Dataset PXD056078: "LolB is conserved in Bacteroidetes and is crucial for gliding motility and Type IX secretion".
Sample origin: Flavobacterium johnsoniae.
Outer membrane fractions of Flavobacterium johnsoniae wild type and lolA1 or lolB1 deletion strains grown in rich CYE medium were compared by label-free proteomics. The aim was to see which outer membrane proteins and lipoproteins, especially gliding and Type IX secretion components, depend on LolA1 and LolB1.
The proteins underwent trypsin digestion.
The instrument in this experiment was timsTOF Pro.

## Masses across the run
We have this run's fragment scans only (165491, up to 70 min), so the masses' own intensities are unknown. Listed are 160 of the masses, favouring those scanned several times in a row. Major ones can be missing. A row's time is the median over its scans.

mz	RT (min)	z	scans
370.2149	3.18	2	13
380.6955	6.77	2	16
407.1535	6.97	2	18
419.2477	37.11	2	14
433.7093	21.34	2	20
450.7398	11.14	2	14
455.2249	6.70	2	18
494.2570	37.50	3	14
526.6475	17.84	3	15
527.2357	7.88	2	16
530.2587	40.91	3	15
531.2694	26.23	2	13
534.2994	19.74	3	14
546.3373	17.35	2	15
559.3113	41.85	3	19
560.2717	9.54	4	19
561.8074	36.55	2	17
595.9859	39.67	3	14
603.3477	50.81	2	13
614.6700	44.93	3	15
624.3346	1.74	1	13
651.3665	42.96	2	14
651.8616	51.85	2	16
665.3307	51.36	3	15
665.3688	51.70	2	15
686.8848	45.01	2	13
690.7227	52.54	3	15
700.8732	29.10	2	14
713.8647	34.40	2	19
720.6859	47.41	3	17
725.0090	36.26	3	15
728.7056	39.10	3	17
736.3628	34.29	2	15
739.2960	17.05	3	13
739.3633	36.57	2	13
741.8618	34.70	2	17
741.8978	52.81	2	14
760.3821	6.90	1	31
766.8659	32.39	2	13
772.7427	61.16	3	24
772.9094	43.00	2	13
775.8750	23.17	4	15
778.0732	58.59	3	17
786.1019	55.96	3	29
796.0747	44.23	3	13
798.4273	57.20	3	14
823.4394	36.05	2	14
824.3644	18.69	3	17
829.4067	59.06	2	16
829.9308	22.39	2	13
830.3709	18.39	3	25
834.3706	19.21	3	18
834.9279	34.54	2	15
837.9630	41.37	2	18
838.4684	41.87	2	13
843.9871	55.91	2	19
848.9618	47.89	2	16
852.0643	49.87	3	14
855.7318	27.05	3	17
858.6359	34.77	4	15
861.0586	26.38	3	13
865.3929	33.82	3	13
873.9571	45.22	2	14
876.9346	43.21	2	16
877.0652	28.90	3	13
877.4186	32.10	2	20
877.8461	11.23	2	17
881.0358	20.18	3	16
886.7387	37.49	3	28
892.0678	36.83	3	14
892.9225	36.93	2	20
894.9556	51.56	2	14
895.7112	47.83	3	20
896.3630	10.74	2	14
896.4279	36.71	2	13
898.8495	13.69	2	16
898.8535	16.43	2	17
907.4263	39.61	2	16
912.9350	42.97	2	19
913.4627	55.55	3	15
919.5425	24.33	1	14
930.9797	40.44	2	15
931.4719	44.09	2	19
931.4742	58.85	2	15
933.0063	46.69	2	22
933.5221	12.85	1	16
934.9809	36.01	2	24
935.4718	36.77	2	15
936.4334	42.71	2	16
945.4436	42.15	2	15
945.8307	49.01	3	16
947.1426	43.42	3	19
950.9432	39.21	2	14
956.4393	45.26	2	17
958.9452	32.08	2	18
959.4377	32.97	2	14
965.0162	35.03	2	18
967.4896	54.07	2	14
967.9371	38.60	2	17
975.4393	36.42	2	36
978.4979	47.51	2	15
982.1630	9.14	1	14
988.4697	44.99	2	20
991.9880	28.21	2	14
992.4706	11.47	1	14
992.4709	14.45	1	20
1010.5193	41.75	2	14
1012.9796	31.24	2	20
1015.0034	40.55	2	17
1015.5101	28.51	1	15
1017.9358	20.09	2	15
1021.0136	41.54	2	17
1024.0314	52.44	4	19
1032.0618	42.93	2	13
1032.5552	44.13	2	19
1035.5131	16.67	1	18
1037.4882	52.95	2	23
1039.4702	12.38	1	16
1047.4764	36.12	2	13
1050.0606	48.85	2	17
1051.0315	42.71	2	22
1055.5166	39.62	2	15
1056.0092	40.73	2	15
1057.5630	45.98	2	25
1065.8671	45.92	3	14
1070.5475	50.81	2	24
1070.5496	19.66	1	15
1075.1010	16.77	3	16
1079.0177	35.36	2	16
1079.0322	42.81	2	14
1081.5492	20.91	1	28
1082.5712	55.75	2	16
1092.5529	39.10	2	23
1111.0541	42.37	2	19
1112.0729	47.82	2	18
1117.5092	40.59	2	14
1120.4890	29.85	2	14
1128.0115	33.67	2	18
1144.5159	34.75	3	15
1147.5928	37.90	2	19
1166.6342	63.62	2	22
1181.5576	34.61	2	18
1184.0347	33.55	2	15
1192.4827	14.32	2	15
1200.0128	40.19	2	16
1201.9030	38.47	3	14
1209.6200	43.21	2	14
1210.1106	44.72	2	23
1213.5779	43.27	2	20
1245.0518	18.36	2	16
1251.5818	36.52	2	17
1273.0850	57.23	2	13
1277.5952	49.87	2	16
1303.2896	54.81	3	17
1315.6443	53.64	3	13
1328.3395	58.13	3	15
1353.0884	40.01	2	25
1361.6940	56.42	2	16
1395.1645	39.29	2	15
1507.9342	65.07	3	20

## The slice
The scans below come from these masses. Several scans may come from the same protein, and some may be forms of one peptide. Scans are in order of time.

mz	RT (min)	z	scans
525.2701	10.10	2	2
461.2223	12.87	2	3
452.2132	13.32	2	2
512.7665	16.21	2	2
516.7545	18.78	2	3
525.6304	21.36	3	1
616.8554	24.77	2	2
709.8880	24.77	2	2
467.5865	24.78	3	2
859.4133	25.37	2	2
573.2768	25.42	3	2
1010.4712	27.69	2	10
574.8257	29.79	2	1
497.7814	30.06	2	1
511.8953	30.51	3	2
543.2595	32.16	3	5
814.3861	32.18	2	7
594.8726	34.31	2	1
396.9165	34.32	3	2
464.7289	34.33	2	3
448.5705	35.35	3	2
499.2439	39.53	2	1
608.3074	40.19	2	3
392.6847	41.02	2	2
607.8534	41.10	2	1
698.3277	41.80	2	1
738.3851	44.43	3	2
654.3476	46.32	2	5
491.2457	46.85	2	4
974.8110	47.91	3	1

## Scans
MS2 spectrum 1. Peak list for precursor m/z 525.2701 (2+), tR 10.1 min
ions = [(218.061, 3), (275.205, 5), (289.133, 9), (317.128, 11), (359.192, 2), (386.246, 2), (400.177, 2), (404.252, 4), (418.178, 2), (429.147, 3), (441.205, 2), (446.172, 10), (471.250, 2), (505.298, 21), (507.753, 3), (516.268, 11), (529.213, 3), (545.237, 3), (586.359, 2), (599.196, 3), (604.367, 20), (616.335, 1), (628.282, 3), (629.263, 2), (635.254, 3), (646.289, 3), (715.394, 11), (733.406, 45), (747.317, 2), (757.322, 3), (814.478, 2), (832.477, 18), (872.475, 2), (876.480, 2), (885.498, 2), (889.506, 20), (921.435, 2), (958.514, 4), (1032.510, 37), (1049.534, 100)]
Best hit: C(+57.02)GVEVTEKK (confidence 99%)
Source protein: DNA-directed RNA polymerase subunit beta' (rpoC, A5FIJ4)
Fragment annotation:
- b2, 218.061
- y2, 275.205
- a3, 289.133
- b3, 317.128
- int(TEK), 359.192
- y3-H2O, 386.246
- y3, 404.252
- a4, 418.178
- b4, 446.172
- y4, 505.298
- p-H2O^2+, 516.268
- b5, 545.237
- y5-H2O, 586.359
- y5, 604.367
- b6-H2O, 628.282
- b6, 646.289
- y6-H2O, 715.394
- y6, 733.406
- b7-H2O, 757.322
- y7-H2O, 814.478
- y7, 832.477
- y8-NH3, 872.475
- y8, 889.506
- p, 1049.534

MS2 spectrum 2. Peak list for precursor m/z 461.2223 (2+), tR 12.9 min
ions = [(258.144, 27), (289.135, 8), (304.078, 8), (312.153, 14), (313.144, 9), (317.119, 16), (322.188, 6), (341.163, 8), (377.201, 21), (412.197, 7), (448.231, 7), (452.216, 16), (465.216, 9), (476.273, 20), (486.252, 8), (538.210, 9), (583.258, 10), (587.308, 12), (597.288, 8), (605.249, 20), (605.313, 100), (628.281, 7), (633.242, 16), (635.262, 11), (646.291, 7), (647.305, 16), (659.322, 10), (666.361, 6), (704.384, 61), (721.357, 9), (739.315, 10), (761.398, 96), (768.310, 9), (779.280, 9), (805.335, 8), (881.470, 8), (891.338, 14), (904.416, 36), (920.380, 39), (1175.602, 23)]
Against scan 1, the neutral mass is about 128.10 Da lighter. Shared peaks include that scan's b6. Moved by the same mass: that scan's y4 to 377.201 (y3 here), y5 to 476.273 (y4 here), y6 to 605.313 (y5 here), y7 to 704.384 (y6 here), y8 to 761.398 (y7 here).
Best hit: C(+57.02)GVEVTEK (confidence 99%)
Source protein: DNA-directed RNA polymerase subunit beta' (rpoC, A5FIJ4)
Fragment annotation:
- y2-H2O, 258.144
- a3, 289.135
- y3, 377.201
- p-H2O^2+, 452.216
- y4, 476.273
- y5-H2O, 587.308
- y5, 605.313
- b6-H2O, 628.281
- b6, 646.291
- y6, 704.384
- y7, 761.398

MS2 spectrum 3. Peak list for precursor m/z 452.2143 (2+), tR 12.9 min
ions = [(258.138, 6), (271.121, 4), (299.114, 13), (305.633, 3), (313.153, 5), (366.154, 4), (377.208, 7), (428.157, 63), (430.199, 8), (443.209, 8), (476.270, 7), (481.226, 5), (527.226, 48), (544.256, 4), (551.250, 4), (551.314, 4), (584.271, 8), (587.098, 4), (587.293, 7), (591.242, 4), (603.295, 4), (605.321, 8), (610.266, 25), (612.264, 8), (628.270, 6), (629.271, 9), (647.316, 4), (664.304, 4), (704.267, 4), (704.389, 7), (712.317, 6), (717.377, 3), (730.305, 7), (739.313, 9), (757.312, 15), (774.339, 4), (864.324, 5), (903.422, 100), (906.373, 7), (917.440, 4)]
Best hit: unassigned

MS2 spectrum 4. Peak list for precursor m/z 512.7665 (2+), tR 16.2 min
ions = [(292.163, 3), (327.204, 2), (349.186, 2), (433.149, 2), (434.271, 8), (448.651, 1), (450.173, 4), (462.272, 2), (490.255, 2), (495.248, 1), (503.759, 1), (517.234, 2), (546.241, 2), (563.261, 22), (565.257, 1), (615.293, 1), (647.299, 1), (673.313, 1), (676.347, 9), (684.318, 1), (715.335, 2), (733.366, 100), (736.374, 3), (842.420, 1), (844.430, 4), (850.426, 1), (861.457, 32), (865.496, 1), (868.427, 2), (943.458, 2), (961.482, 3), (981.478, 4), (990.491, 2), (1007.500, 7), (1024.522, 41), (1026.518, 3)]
Best hit: YKGIIC(+57.02)DR (confidence 99%)
Source protein: DNA-directed RNA polymerase subunit beta' (rpoC, A5FIJ4)
Fragment annotation:
- b2, 292.163
- b3, 349.186
- y3-NH3, 433.149
- y3, 450.173
- b4, 462.272
- p-H2O^2+, 503.759
- y4-NH3, 546.241
- y4, 563.261
- y5, 676.347
- y6, 733.366
- y7-NH3, 844.430
- b7, 850.426
- y7, 861.457
- p, 1024.522

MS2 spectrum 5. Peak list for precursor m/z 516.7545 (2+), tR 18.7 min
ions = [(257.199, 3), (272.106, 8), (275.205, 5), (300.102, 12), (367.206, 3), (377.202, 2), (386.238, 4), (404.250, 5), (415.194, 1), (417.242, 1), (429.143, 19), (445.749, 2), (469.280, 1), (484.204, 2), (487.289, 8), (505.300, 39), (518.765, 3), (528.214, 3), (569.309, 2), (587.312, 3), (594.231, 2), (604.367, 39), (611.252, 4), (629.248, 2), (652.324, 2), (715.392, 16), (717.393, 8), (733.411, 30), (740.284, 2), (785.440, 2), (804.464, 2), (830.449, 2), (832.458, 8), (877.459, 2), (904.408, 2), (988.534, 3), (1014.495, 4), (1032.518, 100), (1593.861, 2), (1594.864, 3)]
Compared with scan 1, this peptide measures about 17.03 Da lighter. The peaks in common include that scan's y2, y3, y4, y5 and y6. Moved by the same mass: scan 1's b3 to 300.102, b4 to 429.143, b5 to 528.214, b6 to 629.248.
Best hit: C(+39.99)GVEVTEKK (confidence 70%); or another sequence or form (confidence 30%)
Source protein: DNA-directed RNA polymerase subunit beta' (rpoC, A5FIJ4), if the peptide is right
Fragment annotation:
- y2-H2O, 257.199
- a3, 272.106
- y2, 275.205
- b3, 300.102
- y6^2+, 367.206
- y3-H2O, 386.238
- y3, 404.250
- b4, 429.143
- y4-H2O, 487.289
- y4, 505.300
- b5, 528.214
- y5, 604.367
- b6-H2O, 611.252
- b6, 629.248
- y6-H2O, 715.392
- y6, 733.411
- b7-H2O, 740.284

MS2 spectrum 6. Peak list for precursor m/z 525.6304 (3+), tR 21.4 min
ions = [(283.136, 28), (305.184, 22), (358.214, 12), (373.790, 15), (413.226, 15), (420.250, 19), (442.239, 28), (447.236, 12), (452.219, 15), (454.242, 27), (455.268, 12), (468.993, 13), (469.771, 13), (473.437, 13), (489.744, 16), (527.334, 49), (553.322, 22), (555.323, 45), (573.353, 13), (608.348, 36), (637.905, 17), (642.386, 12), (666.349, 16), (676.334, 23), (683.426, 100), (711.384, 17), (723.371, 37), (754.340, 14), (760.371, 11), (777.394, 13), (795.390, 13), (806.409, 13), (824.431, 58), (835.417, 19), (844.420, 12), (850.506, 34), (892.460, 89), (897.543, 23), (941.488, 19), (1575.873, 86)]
Best hit: RGEVLKPETINYR (confidence 99%)
Source protein: DNA-directed RNA polymerase subunit beta' (rpoC, A5FIJ4)
Fragment annotation:
- b4, 442.239
- y3, 452.219
- b8^2+, 455.268
- b10-H2O^2+, 553.322
- b5, 555.323
- y10-NH3^2+, 608.348
- y5, 666.349
- b6, 683.426
- y6-H2O, 777.394
- y6, 795.390
- y7, 892.460

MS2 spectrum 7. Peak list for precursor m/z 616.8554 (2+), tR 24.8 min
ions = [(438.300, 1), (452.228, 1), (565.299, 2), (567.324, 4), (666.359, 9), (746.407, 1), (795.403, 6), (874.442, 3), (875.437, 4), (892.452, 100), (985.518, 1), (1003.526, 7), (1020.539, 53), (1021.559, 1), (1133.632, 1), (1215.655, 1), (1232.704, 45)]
Relative to scan 6, the neutral mass is about 342.17 Da lighter. The peaks in common include scan 6's y3, y5, y6 and y7.
Best hit: VLKPETINYR (confidence 99%)
Source protein: DNA-directed RNA polymerase subunit beta' (rpoC, A5FIJ4)
Fragment annotation:
- b4, 438.300
- y3, 452.228
- y4, 565.299
- y9^2+, 567.324
- y5, 666.359
- y6, 795.403
- y7-H2O, 874.442
- y7-NH3, 875.437
- y7, 892.452
- y8-NH3, 1003.526
- y8, 1020.539
- y9, 1133.632
- p, 1232.704

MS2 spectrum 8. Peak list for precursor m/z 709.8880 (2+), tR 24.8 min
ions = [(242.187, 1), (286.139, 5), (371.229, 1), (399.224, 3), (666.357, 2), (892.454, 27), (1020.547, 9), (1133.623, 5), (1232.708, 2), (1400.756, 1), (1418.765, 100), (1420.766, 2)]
Relative to scan 6, this peptide measures about 156.11 Da lighter. The peaks in common include scan 6's y5 and y7. Shifted by that mass: scan 6's b4 to 286.139 (b3 here), b5 to 399.224 (b4 here).
Best hit: GEVLKPETINYR (confidence 90%)
Source protein: DNA-directed RNA polymerase subunit beta' (rpoC, A5FIJ4)
Fragment annotation:
- b3, 286.139
- a4, 371.229
- b4, 399.224
- y5, 666.357
- y7, 892.454
- y8, 1020.547
- y9, 1133.623
- y10, 1232.708
- p, 1418.765

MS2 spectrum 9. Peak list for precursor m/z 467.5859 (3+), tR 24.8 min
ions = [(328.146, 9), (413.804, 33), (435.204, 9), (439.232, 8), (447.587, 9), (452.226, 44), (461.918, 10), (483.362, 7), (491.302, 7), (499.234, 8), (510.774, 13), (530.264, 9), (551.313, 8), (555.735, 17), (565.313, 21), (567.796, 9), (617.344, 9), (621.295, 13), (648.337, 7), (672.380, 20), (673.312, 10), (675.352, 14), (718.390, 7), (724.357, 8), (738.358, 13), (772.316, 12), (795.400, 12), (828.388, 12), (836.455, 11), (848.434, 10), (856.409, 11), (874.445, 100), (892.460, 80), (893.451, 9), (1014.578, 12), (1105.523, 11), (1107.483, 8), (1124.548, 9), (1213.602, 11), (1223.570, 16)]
Best hit: not identified

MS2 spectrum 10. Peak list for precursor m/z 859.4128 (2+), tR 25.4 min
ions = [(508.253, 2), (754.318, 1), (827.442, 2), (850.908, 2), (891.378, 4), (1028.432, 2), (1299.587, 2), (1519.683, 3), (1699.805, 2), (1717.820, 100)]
Best hit: VVYGTGIHHMDFEGR (confidence 90%)
Source protein: Exodeoxyribonuclease III Xth (Fjoh_0832, A5FLQ0)
Fragment annotation:
- y4, 508.253
- y6, 754.318
- b8, 827.442
- p-NH3^2+, 850.908
- y7, 891.378
- y8, 1028.432
- y11, 1299.587
- y13, 1519.683
- p, 1717.820

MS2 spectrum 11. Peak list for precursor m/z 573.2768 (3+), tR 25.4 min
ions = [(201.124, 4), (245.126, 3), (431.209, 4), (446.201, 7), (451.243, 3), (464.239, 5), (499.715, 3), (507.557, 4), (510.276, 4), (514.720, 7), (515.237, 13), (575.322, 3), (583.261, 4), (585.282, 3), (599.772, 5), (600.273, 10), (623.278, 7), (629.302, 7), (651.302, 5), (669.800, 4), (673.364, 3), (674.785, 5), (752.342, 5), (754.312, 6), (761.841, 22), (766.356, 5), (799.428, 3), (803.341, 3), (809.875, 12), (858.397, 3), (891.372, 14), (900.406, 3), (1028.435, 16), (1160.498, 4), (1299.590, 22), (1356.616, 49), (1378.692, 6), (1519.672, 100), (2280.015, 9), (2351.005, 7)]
Same neutral mass as scan 10, at another charge and at about the same time. Recurring here: that scan's y6, y7, y8, y11 and y13.
Best hit: VVYGTGIHHMDFEGR (confidence 99%)
Source protein: Exodeoxyribonuclease III Xth (Fjoh_0832, A5FLQ0)
Fragment annotation:
- y8^2+, 514.720
- y10^2+, 599.772
- y5, 623.278
- y12-H2O^2+, 669.800
- y6, 754.312
- y14^2+, 809.875
- y7, 891.372
- y8, 1028.435
- y11, 1299.590
- y12, 1356.616
- y13, 1519.672

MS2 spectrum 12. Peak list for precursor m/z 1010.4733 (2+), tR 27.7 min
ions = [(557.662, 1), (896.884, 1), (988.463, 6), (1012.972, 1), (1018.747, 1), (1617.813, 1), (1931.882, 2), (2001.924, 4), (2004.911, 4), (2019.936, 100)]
Best hit: no peptide assigned

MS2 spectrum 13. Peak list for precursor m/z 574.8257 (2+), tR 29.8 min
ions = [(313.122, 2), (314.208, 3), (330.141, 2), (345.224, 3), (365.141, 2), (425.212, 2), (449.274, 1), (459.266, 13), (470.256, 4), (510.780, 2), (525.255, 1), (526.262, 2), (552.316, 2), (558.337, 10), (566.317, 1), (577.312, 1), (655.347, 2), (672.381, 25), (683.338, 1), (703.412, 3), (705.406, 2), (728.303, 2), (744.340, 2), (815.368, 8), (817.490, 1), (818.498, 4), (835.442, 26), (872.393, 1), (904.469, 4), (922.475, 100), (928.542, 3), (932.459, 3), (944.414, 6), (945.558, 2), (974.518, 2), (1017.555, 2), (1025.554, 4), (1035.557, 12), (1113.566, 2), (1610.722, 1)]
Best hit: IISYNVNGIR (confidence 99%)
Source protein: Exodeoxyribonuclease III Xth (Fjoh_0832, A5FLQ0)
Fragment annotation:
- b3, 314.208
- y3, 345.224
- y4, 459.266
- y5, 558.337
- p-NH3^2+, 566.317
- y6-NH3, 655.347
- y6, 672.381
- y7, 835.442
- y8-H2O, 904.469
- y8, 922.475
- b9, 974.518
- y9-H2O, 1017.555
- y9, 1035.557

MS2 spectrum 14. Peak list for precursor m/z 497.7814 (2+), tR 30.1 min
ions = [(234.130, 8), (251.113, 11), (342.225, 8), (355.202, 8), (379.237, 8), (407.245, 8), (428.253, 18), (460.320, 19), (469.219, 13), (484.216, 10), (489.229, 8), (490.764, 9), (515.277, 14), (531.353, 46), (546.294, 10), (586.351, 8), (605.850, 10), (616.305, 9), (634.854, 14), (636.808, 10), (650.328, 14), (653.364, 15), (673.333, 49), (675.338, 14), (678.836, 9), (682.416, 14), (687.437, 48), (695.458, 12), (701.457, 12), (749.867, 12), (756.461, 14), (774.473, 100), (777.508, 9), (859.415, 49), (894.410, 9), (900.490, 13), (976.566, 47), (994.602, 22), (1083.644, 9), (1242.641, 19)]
Best hit: GYSGVAILSK (confidence 90%)
Source protein: Exodeoxyribonuclease III Xth (Fjoh_0832, A5FLQ0)
Fragment annotation:
- y4, 460.320
- y5, 531.353
- y7, 687.437
- y8-H2O, 756.461
- y8, 774.473

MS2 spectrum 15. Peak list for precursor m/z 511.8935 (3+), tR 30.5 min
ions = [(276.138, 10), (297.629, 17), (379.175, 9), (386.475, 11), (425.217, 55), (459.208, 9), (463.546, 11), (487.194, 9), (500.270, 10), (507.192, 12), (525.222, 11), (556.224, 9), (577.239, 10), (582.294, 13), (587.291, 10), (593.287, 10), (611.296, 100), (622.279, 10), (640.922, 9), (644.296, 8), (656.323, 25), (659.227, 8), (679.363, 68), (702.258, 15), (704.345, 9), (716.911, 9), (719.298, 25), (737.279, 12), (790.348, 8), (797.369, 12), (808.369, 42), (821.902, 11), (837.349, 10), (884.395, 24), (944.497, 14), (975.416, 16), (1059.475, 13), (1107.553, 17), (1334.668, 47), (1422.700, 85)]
Best hit: DPHHYSWWSYR (confidence 90%)
Source protein: Exodeoxyribonuclease III Xth (Fjoh_0832, A5FLQ0)
Fragment annotation:
- y3, 425.217
- int(HHYS), 525.222
- y4-H2O, 593.287
- y4, 611.296
- b6-H2O, 719.298
- y5, 797.369
- y6, 884.395

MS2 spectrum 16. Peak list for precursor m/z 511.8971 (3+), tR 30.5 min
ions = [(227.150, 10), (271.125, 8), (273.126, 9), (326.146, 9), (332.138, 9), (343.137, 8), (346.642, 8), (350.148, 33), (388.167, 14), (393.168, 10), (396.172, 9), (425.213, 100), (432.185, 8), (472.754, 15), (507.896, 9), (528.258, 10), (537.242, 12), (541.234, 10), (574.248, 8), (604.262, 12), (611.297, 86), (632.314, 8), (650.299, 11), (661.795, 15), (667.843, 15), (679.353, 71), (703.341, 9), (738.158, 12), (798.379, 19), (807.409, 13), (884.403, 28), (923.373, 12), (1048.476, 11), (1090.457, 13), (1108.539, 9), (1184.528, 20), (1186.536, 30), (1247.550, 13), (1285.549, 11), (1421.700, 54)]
Same precursor as scan 15 and at about the same time. The peaks in common include that scan's y3, y4 and y6.
Best hit: DPHHYSWWSYR (confidence 90%)
Source protein: Exodeoxyribonuclease III Xth (Fjoh_0832, A5FLQ0)
Fragment annotation:
- b3-H2O, 332.138
- b3, 350.148
- y3, 425.213
- y4, 611.297
- y6, 884.403
- b7, 923.373
- y8, 1184.528

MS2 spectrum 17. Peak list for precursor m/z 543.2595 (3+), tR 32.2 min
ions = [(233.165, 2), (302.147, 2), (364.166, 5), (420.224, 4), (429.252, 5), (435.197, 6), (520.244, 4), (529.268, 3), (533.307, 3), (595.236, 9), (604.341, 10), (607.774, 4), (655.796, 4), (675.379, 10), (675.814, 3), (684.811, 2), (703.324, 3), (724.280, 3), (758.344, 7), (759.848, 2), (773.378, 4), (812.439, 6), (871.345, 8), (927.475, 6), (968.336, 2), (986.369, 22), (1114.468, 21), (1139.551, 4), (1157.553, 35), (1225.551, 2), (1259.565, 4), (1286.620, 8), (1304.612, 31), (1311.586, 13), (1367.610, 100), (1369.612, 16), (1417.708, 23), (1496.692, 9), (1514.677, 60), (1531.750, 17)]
Best hit: IFGPVKDFEC(+57.02)AC(+57.02)GK (confidence 99%)
Source protein: DNA-directed RNA polymerase subunit beta' (rpoC, A5FIJ4)
Fragment annotation:
- a2, 233.165
- y3, 364.166
- y4, 435.197
- int(KDFE), 520.244
- y5, 595.236
- y11^2+, 655.796
- y6, 724.280
- y7, 871.345
- y8, 986.369
- y9, 1114.468
- y12, 1367.610
- y13, 1514.677

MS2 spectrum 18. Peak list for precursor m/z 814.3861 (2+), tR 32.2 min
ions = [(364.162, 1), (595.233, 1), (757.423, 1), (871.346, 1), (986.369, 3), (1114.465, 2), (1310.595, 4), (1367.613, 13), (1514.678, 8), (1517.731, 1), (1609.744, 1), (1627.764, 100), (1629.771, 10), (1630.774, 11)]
Same neutral mass as scan 17, at another charge and at about the same time. Recurring here: that scan's y3, y5, y7, y8, y9, y12 and y13.
Best hit: IFGPVKDFEC(+57.02)AC(+57.02)GK (confidence 99%)
Source protein: DNA-directed RNA polymerase subunit beta' (rpoC, A5FIJ4)
Fragment annotation:
- y3, 364.162
- y5, 595.233
- b7, 757.423
- y7, 871.346
- y8, 986.369
- y9, 1114.465
- y11, 1310.595
- y12, 1367.613
- y13, 1514.678
- p, 1627.764

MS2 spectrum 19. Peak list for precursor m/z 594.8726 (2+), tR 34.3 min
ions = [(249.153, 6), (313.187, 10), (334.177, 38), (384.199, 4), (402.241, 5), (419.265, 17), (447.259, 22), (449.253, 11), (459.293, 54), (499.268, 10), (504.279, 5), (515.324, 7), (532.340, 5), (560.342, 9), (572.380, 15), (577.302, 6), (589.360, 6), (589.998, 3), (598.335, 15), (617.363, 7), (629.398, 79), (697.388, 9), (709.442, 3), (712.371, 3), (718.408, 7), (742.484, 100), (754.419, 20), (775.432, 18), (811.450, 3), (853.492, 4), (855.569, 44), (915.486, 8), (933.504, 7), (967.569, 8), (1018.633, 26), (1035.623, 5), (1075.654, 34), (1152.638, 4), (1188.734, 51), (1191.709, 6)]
Best hit: IGYILGLPSKK (confidence 99%)
Source protein: DNA-directed RNA polymerase subunit beta' (rpoC, A5FIJ4)
Fragment annotation:
- int(PSK), 313.187
- b3, 334.177
- a4, 419.265
- b4, 447.259
- y4, 459.293
- b5, 560.342
- y5, 572.380
- b6, 617.363
- y6, 629.398
- y7, 742.484
- y8, 855.569
- y9, 1018.633
- y10, 1075.654
- p, 1188.734

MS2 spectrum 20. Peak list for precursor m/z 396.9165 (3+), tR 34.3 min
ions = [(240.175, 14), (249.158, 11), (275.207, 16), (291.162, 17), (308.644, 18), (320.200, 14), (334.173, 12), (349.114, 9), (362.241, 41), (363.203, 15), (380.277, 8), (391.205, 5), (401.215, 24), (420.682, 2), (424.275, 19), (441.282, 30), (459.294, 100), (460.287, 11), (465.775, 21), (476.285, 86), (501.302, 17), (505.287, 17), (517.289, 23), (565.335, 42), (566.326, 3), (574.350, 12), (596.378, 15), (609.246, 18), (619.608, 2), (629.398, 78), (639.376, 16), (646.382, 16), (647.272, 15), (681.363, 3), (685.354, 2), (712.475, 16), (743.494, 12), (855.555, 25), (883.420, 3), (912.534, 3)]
The same neutral mass as scan 19, in a different charge state and at about the same time. Recurring here: that scan's b3, y4, y6 and y8.
Best hit: IGYILGLPSKK (confidence 99%)
Source protein: DNA-directed RNA polymerase subunit beta' (rpoC, A5FIJ4)
Fragment annotation:
- y2, 275.207
- b3, 334.173
- y3, 362.241
- y4-H2O, 441.282
- y4, 459.294
- y9-NH3^2+, 501.302
- y6, 629.398
- y8, 855.555

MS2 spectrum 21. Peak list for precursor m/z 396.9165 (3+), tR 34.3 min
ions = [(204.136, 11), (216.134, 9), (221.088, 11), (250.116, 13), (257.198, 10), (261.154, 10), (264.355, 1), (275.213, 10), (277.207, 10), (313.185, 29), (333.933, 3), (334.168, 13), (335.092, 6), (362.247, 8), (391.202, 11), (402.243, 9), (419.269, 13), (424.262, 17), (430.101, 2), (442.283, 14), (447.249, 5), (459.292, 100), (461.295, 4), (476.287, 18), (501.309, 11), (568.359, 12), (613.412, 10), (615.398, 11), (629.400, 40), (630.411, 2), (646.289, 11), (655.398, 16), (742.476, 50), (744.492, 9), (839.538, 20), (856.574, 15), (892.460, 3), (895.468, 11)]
Same precursor as scan 20 and at about the same time. Recurring here: that scan's y2, y3, y4 and y6.
Best hit: IGYILGLPSKK (confidence 99%)
Source protein: DNA-directed RNA polymerase subunit beta' (rpoC, A5FIJ4)
Fragment annotation:
- y2-H2O, 257.198
- y2, 275.213
- y3, 362.247
- y4, 459.292
- y9-NH3^2+, 501.309
- y6, 629.400
- y7, 742.476

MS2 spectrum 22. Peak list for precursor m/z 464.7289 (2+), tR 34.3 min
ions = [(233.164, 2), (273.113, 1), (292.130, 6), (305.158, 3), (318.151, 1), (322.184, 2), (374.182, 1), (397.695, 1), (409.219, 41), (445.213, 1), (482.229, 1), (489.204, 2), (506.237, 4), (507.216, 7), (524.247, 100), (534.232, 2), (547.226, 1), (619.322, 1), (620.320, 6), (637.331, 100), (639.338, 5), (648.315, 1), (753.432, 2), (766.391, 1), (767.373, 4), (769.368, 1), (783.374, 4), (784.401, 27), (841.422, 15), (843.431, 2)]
Best hit: SGFIDSFR (confidence 99%)
Source protein: Exodeoxyribonuclease III Xth (Fjoh_0832, A5FLQ0)
Fragment annotation:
- b3, 292.130
- y2-NH3, 305.158
- y2, 322.184
- y3, 409.219
- y4-H2O, 506.237
- y4-NH3, 507.216
- y4, 524.247
- y5-H2O, 619.322
- y5, 637.331
- y6-H2O, 766.391
- y6-NH3, 767.373
- y6, 784.401
- y7, 841.422

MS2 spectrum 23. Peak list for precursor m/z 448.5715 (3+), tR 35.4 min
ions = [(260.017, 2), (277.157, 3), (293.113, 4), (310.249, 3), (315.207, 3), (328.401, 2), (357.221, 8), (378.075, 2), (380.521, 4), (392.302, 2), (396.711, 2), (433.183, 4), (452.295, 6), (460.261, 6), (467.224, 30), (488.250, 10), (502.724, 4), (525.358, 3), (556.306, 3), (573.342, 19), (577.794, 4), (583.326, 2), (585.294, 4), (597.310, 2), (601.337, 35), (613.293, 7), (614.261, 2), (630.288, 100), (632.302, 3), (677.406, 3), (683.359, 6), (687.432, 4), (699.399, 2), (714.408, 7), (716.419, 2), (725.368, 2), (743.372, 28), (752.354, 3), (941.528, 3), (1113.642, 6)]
Best hit: KLDMIIYYER (confidence 99%)
Source protein: DNA-directed RNA polymerase subunit beta' (rpoC, A5FIJ4)
Fragment annotation:
- int(YE), 293.113
- a4, 460.261
- y3, 467.224
- b4, 488.250
- a5, 573.342
- b5-H2O, 583.326
- b9^2+, 585.294
- b5, 601.337
- y4, 630.288
- y5-H2O, 725.368
- y5, 743.372

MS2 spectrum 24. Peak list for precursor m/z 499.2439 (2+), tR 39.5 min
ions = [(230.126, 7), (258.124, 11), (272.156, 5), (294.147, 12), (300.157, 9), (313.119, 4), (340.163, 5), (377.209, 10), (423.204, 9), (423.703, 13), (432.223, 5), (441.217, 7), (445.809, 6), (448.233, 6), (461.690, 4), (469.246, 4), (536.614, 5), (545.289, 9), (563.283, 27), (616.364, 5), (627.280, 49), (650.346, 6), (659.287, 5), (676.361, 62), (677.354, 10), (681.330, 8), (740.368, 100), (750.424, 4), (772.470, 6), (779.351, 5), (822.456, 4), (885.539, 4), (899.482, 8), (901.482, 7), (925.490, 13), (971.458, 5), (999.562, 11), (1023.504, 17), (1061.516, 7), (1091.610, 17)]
Best hit: AWLDAFM(+15.99)K (confidence 99%)
Source protein: Exodeoxyribonuclease III Xth (Fjoh_0832, A5FLQ0)
Fragment annotation:
- a2, 230.126
- b2, 258.124
- y2, 294.147
- int(LDA), 300.157
- y3-H2O, 423.204
- y3, 441.217
- y5-CH4SO, 563.283
- y5, 627.280
- y6, 740.368

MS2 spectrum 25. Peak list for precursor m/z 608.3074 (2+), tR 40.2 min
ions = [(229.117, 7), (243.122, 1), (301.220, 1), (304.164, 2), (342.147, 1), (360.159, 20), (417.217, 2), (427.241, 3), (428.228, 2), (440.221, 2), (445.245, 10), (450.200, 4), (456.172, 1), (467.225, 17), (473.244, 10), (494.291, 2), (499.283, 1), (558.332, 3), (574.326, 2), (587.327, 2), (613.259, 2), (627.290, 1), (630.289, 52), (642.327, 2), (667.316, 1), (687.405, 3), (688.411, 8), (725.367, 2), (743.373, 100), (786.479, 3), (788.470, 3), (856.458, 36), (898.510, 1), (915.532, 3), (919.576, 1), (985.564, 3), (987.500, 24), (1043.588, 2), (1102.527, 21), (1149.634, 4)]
Against scan 23, the neutral mass is about 128.09 Da lighter. The peaks in common include scan 23's y3, y4 and y5. Moved by the same mass: that scan's b4 to 360.159 (b3 here), b5 to 473.244 (b4 here).
Best hit: LDMIIYYER (confidence 99%)
Source protein: DNA-directed RNA polymerase subunit beta' (rpoC, A5FIJ4)
Fragment annotation:
- b2, 229.117
- y2, 304.164
- b3-H2O, 342.147
- b3, 360.159
- int(IYY), 440.221
- a4, 445.245
- y3-NH3, 450.200
- y3, 467.225
- b4, 473.244
- y4-NH3, 613.259
- y4, 630.289
- y5-H2O, 725.367
- y5, 743.373
- y6, 856.458
- y7, 987.500
- y8, 1102.527

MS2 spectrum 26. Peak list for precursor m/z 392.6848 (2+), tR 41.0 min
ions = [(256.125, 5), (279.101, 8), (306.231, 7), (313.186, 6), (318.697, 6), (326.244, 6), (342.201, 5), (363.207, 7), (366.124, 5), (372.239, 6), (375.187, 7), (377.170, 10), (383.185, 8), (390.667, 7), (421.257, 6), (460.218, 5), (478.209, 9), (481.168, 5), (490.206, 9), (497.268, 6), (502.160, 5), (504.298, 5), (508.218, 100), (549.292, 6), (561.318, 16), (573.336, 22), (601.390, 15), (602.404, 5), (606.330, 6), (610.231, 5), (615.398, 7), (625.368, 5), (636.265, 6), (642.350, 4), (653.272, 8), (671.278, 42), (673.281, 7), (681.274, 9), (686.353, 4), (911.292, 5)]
Best hit: unknown

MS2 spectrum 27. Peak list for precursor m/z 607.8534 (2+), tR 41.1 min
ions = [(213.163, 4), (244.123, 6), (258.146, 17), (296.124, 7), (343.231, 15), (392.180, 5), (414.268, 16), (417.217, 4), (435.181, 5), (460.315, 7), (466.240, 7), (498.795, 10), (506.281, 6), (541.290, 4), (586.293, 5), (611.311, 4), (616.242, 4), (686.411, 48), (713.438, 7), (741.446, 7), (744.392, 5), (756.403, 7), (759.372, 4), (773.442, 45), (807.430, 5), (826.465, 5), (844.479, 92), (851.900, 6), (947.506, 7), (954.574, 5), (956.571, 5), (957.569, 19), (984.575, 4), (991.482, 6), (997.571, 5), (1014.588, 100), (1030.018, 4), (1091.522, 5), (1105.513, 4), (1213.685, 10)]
Best hit: SIGLASPESILK (confidence 99%)
Source protein: DNA-directed RNA polymerase subunit beta' (rpoC, A5FIJ4)
Fragment annotation:
- b3, 258.146
- y4, 460.315
- y10-H2O^2+, 498.795
- y6, 686.411
- y7, 773.442
- y8-H2O, 826.465
- y8, 844.479
- y9, 957.569
- y10, 1014.588

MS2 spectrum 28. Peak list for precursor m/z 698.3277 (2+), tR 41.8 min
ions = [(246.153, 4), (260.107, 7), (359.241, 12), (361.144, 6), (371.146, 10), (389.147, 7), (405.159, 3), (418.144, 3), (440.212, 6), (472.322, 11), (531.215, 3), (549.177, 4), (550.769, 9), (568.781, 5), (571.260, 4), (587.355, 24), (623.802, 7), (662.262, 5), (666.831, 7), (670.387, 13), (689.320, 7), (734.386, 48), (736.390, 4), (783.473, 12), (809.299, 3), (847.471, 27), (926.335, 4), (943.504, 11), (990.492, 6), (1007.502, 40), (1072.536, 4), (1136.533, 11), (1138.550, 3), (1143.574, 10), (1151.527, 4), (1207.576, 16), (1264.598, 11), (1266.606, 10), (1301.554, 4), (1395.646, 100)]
Best hit: MGAEC(+57.02)IM(+15.99)DLLAR (confidence 99%)
Source protein: DNA-directed RNA polymerase subunit beta' (rpoC, A5FIJ4)
Fragment annotation:
- y2, 246.153
- b3, 260.107
- y3, 359.241
- b4, 389.147
- y4, 472.322
- b5, 549.177
- y9^2+, 568.781
- y5, 587.355
- y11-H2O^2+, 623.802
- b6, 662.262
- y6-CH4SO, 670.387
- p-H2O^2+, 689.320
- y6, 734.386
- y7-CH4SO, 783.473
- b7, 809.299
- y7, 847.471
- y8-CH4SO, 943.504
- y8-NH3, 990.492
- y8, 1007.502
- y9, 1136.533
- y10-CH4SO, 1143.574
- y10, 1207.576
- y11, 1264.598
- p, 1395.646

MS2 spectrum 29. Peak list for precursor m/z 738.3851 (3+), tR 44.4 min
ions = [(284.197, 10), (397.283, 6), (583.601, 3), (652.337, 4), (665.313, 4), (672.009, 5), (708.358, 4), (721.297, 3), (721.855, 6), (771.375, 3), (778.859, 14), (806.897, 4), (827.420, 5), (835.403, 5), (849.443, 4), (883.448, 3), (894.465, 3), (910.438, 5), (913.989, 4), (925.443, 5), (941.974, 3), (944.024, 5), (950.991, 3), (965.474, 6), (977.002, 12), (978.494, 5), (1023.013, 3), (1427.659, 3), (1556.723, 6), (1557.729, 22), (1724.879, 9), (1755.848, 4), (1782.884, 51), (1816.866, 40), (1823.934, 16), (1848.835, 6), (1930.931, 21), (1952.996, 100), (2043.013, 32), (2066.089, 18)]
Best hit: AVILPDAVHSDHC(+57.02)PVLVEIE (confidence 90%)
Source protein: Exodeoxyribonuclease III Xth (Fjoh_0832, A5FLQ0)
Fragment annotation:
- b3, 284.197
- b4, 397.283
- y17^2+, 965.474
- b18^2+, 977.002
- b16, 1724.879
- y16, 1816.866
- b17, 1823.934
- b18, 1952.996
- y18, 2043.013
- b19, 2066.089

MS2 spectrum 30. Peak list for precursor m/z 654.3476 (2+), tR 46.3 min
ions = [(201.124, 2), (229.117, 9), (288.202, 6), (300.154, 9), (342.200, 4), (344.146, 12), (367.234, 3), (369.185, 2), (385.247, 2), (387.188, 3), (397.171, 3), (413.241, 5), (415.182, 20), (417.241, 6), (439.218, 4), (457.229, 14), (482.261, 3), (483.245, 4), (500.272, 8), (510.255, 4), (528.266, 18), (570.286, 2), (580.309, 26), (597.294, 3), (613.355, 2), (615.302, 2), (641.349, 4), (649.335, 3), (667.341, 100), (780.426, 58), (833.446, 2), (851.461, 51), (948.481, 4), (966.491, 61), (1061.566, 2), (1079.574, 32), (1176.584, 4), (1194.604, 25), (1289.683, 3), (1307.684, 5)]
Best hit: IDLDALSYELR (confidence 99%)
Source protein: DNA-directed RNA polymerase subunit beta' (rpoC, A5FIJ4)
Fragment annotation:
- a2, 201.124
- b2, 229.117
- y2, 288.202
- int(LDA), 300.154
- b3, 342.200
- int(DLD), 344.146
- int(DALS), 387.188
- int(LDAL), 413.241
- int(DLDA), 415.182
- y3, 417.241
- b4-H2O, 439.218
- b4, 457.229
- a5, 500.272
- b5-H2O, 510.255
- b5, 528.266
- y4, 580.309
- a6, 613.355
- b6, 641.349
- y5-H2O, 649.335
- y5, 667.341
- y6, 780.426
- y7-H2O, 833.446
- y7, 851.461
- y8-H2O, 948.481
- y8, 966.491
- y9-H2O, 1061.566
- y9, 1079.574
- y10-H2O, 1176.584
- y10, 1194.604
- p, 1307.684

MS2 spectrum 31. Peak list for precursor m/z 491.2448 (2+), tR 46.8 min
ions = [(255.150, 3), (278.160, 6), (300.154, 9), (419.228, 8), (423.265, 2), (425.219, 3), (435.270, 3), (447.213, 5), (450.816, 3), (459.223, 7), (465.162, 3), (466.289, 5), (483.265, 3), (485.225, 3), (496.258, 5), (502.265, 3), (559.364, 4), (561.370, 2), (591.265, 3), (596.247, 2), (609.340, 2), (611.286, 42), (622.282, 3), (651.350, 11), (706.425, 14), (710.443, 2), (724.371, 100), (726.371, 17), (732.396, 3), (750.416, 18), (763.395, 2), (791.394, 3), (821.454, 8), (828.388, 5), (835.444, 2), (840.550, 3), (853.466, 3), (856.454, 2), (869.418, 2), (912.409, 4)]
Relative to scan 24, this peptide measures about 16.00 Da lighter. Shifted by that mass: that scan's y3 to 425.219, y5 to 611.286, y6 to 724.371.
Best hit: AWLDAFMK (confidence 98%)
Source protein: Exodeoxyribonuclease III Xth (Fjoh_0832, A5FLQ0)
Fragment annotation:
- int(LDA), 300.154
- y3, 425.219
- y7-NH3^2+, 447.213
- y4, 496.258
- y5, 611.286
- y6, 724.371

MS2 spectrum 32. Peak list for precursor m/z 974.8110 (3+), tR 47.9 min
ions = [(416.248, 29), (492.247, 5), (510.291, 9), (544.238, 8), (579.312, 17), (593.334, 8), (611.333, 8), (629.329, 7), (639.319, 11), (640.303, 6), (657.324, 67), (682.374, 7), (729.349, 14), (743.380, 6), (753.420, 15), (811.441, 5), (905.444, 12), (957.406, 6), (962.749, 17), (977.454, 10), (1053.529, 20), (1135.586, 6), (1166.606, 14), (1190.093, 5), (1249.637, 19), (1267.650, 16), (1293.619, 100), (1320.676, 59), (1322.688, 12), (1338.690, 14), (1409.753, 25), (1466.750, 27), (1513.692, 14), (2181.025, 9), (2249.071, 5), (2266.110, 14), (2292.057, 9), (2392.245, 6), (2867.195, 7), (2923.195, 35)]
Best hit: ATQDQIPVEAITAAGYPYQYYYPATK (confidence 99%)
Source protein: Exodeoxyribonuclease III Xth (Fjoh_0832, A5FLQ0)
Fragment annotation:
- y4, 416.248
- int(PVEAI), 510.291
- b5, 544.238
- y5, 579.312
- a6, 629.329
- b6-H2O, 639.319
- b6-NH3, 640.303
- b6, 657.324
- y7, 905.444
- b10, 1053.529
- b11, 1166.606
- y21^2+, 1190.093
- b12-H2O, 1249.637
- b12, 1267.650
- y10, 1293.619
- b13-H2O, 1320.676
- b13, 1338.690
- b14, 1409.753
- b15, 1466.750
- y12, 1513.692
- b20, 2181.025
- y20-NH3, 2249.071
- y20, 2266.110

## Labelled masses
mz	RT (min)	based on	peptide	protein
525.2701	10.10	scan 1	C(+57.02)GVEVTEKK	rpoC
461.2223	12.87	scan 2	C(+57.02)GVEVTEK	rpoC
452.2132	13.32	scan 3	not assigned	-
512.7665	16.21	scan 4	YKGIIC(+57.02)DR	rpoC
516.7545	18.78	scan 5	C(+39.99)GVEVTEKK (uncertain)	rpoC, if the peptide is right
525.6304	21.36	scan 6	RGEVLKPETINYR	rpoC
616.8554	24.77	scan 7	VLKPETINYR	rpoC
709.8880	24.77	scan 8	GEVLKPETINYR	rpoC
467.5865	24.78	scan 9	not assigned	-
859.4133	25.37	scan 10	VVYGTGIHHMDFEGR	Exodeoxyribonuclease III Xth (A5FLQ0)
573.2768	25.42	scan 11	VVYGTGIHHMDFEGR	Exodeoxyribonuclease III Xth (A5FLQ0)
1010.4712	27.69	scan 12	not assigned	-
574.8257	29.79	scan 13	IISYNVNGIR	Exodeoxyribonuclease III Xth (A5FLQ0)
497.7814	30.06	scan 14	GYSGVAILSK	Exodeoxyribonuclease III Xth (A5FLQ0)
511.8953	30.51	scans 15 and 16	DPHHYSWWSYR	Exodeoxyribonuclease III Xth (A5FLQ0)
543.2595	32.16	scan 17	IFGPVKDFEC(+57.02)AC(+57.02)GK	rpoC
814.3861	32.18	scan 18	IFGPVKDFEC(+57.02)AC(+57.02)GK	rpoC
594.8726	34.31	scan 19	IGYILGLPSKK	rpoC
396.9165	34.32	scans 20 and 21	IGYILGLPSKK	rpoC
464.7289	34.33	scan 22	SGFIDSFR	Exodeoxyribonuclease III Xth (A5FLQ0)
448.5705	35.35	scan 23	KLDMIIYYER	rpoC
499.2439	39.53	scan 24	AWLDAFM(+15.99)K	Exodeoxyribonuclease III Xth (A5FLQ0)
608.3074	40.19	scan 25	LDMIIYYER	rpoC
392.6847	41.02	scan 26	not assigned	-
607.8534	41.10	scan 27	SIGLASPESILK	rpoC
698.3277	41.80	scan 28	MGAEC(+57.02)IM(+15.99)DLLAR	rpoC
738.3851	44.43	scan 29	AVILPDAVHSDHC(+57.02)PVLVEIE	Exodeoxyribonuclease III Xth (A5FLQ0)
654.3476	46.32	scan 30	IDLDALSYELR	rpoC
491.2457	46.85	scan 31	AWLDAFMK	Exodeoxyribonuclease III Xth (A5FLQ0)
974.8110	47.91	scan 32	ATQDQIPVEAITAAGYPYQYYYPATK	Exodeoxyribonuclease III Xth (A5FLQ0)

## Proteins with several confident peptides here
- Scans 1, 2, 4, 6, 7, 8, 17, 18, 19, 20, 21, 23, 25, 27, 28 and 30: 13 peptides of DNA-directed RNA polymerase subunit beta' (rpoC, A5FIJ4). These scans cover residues 21-32, 35-47, 61-74, 80-96, 124-143 and 197-219 of its 1436 residues. Scan 5 may belong here too.
- Scans 10, 11, 13, 14, 15, 16, 22, 24, 29, 31 and 32: 8 peptides of Exodeoxyribonuclease III Xth (Fjoh_0832, A5FLQ0). These scans cover residues 3-12, 38-63, 65-74, 80-94, 176-191, 196-206 and 234-253 of its 253 residues.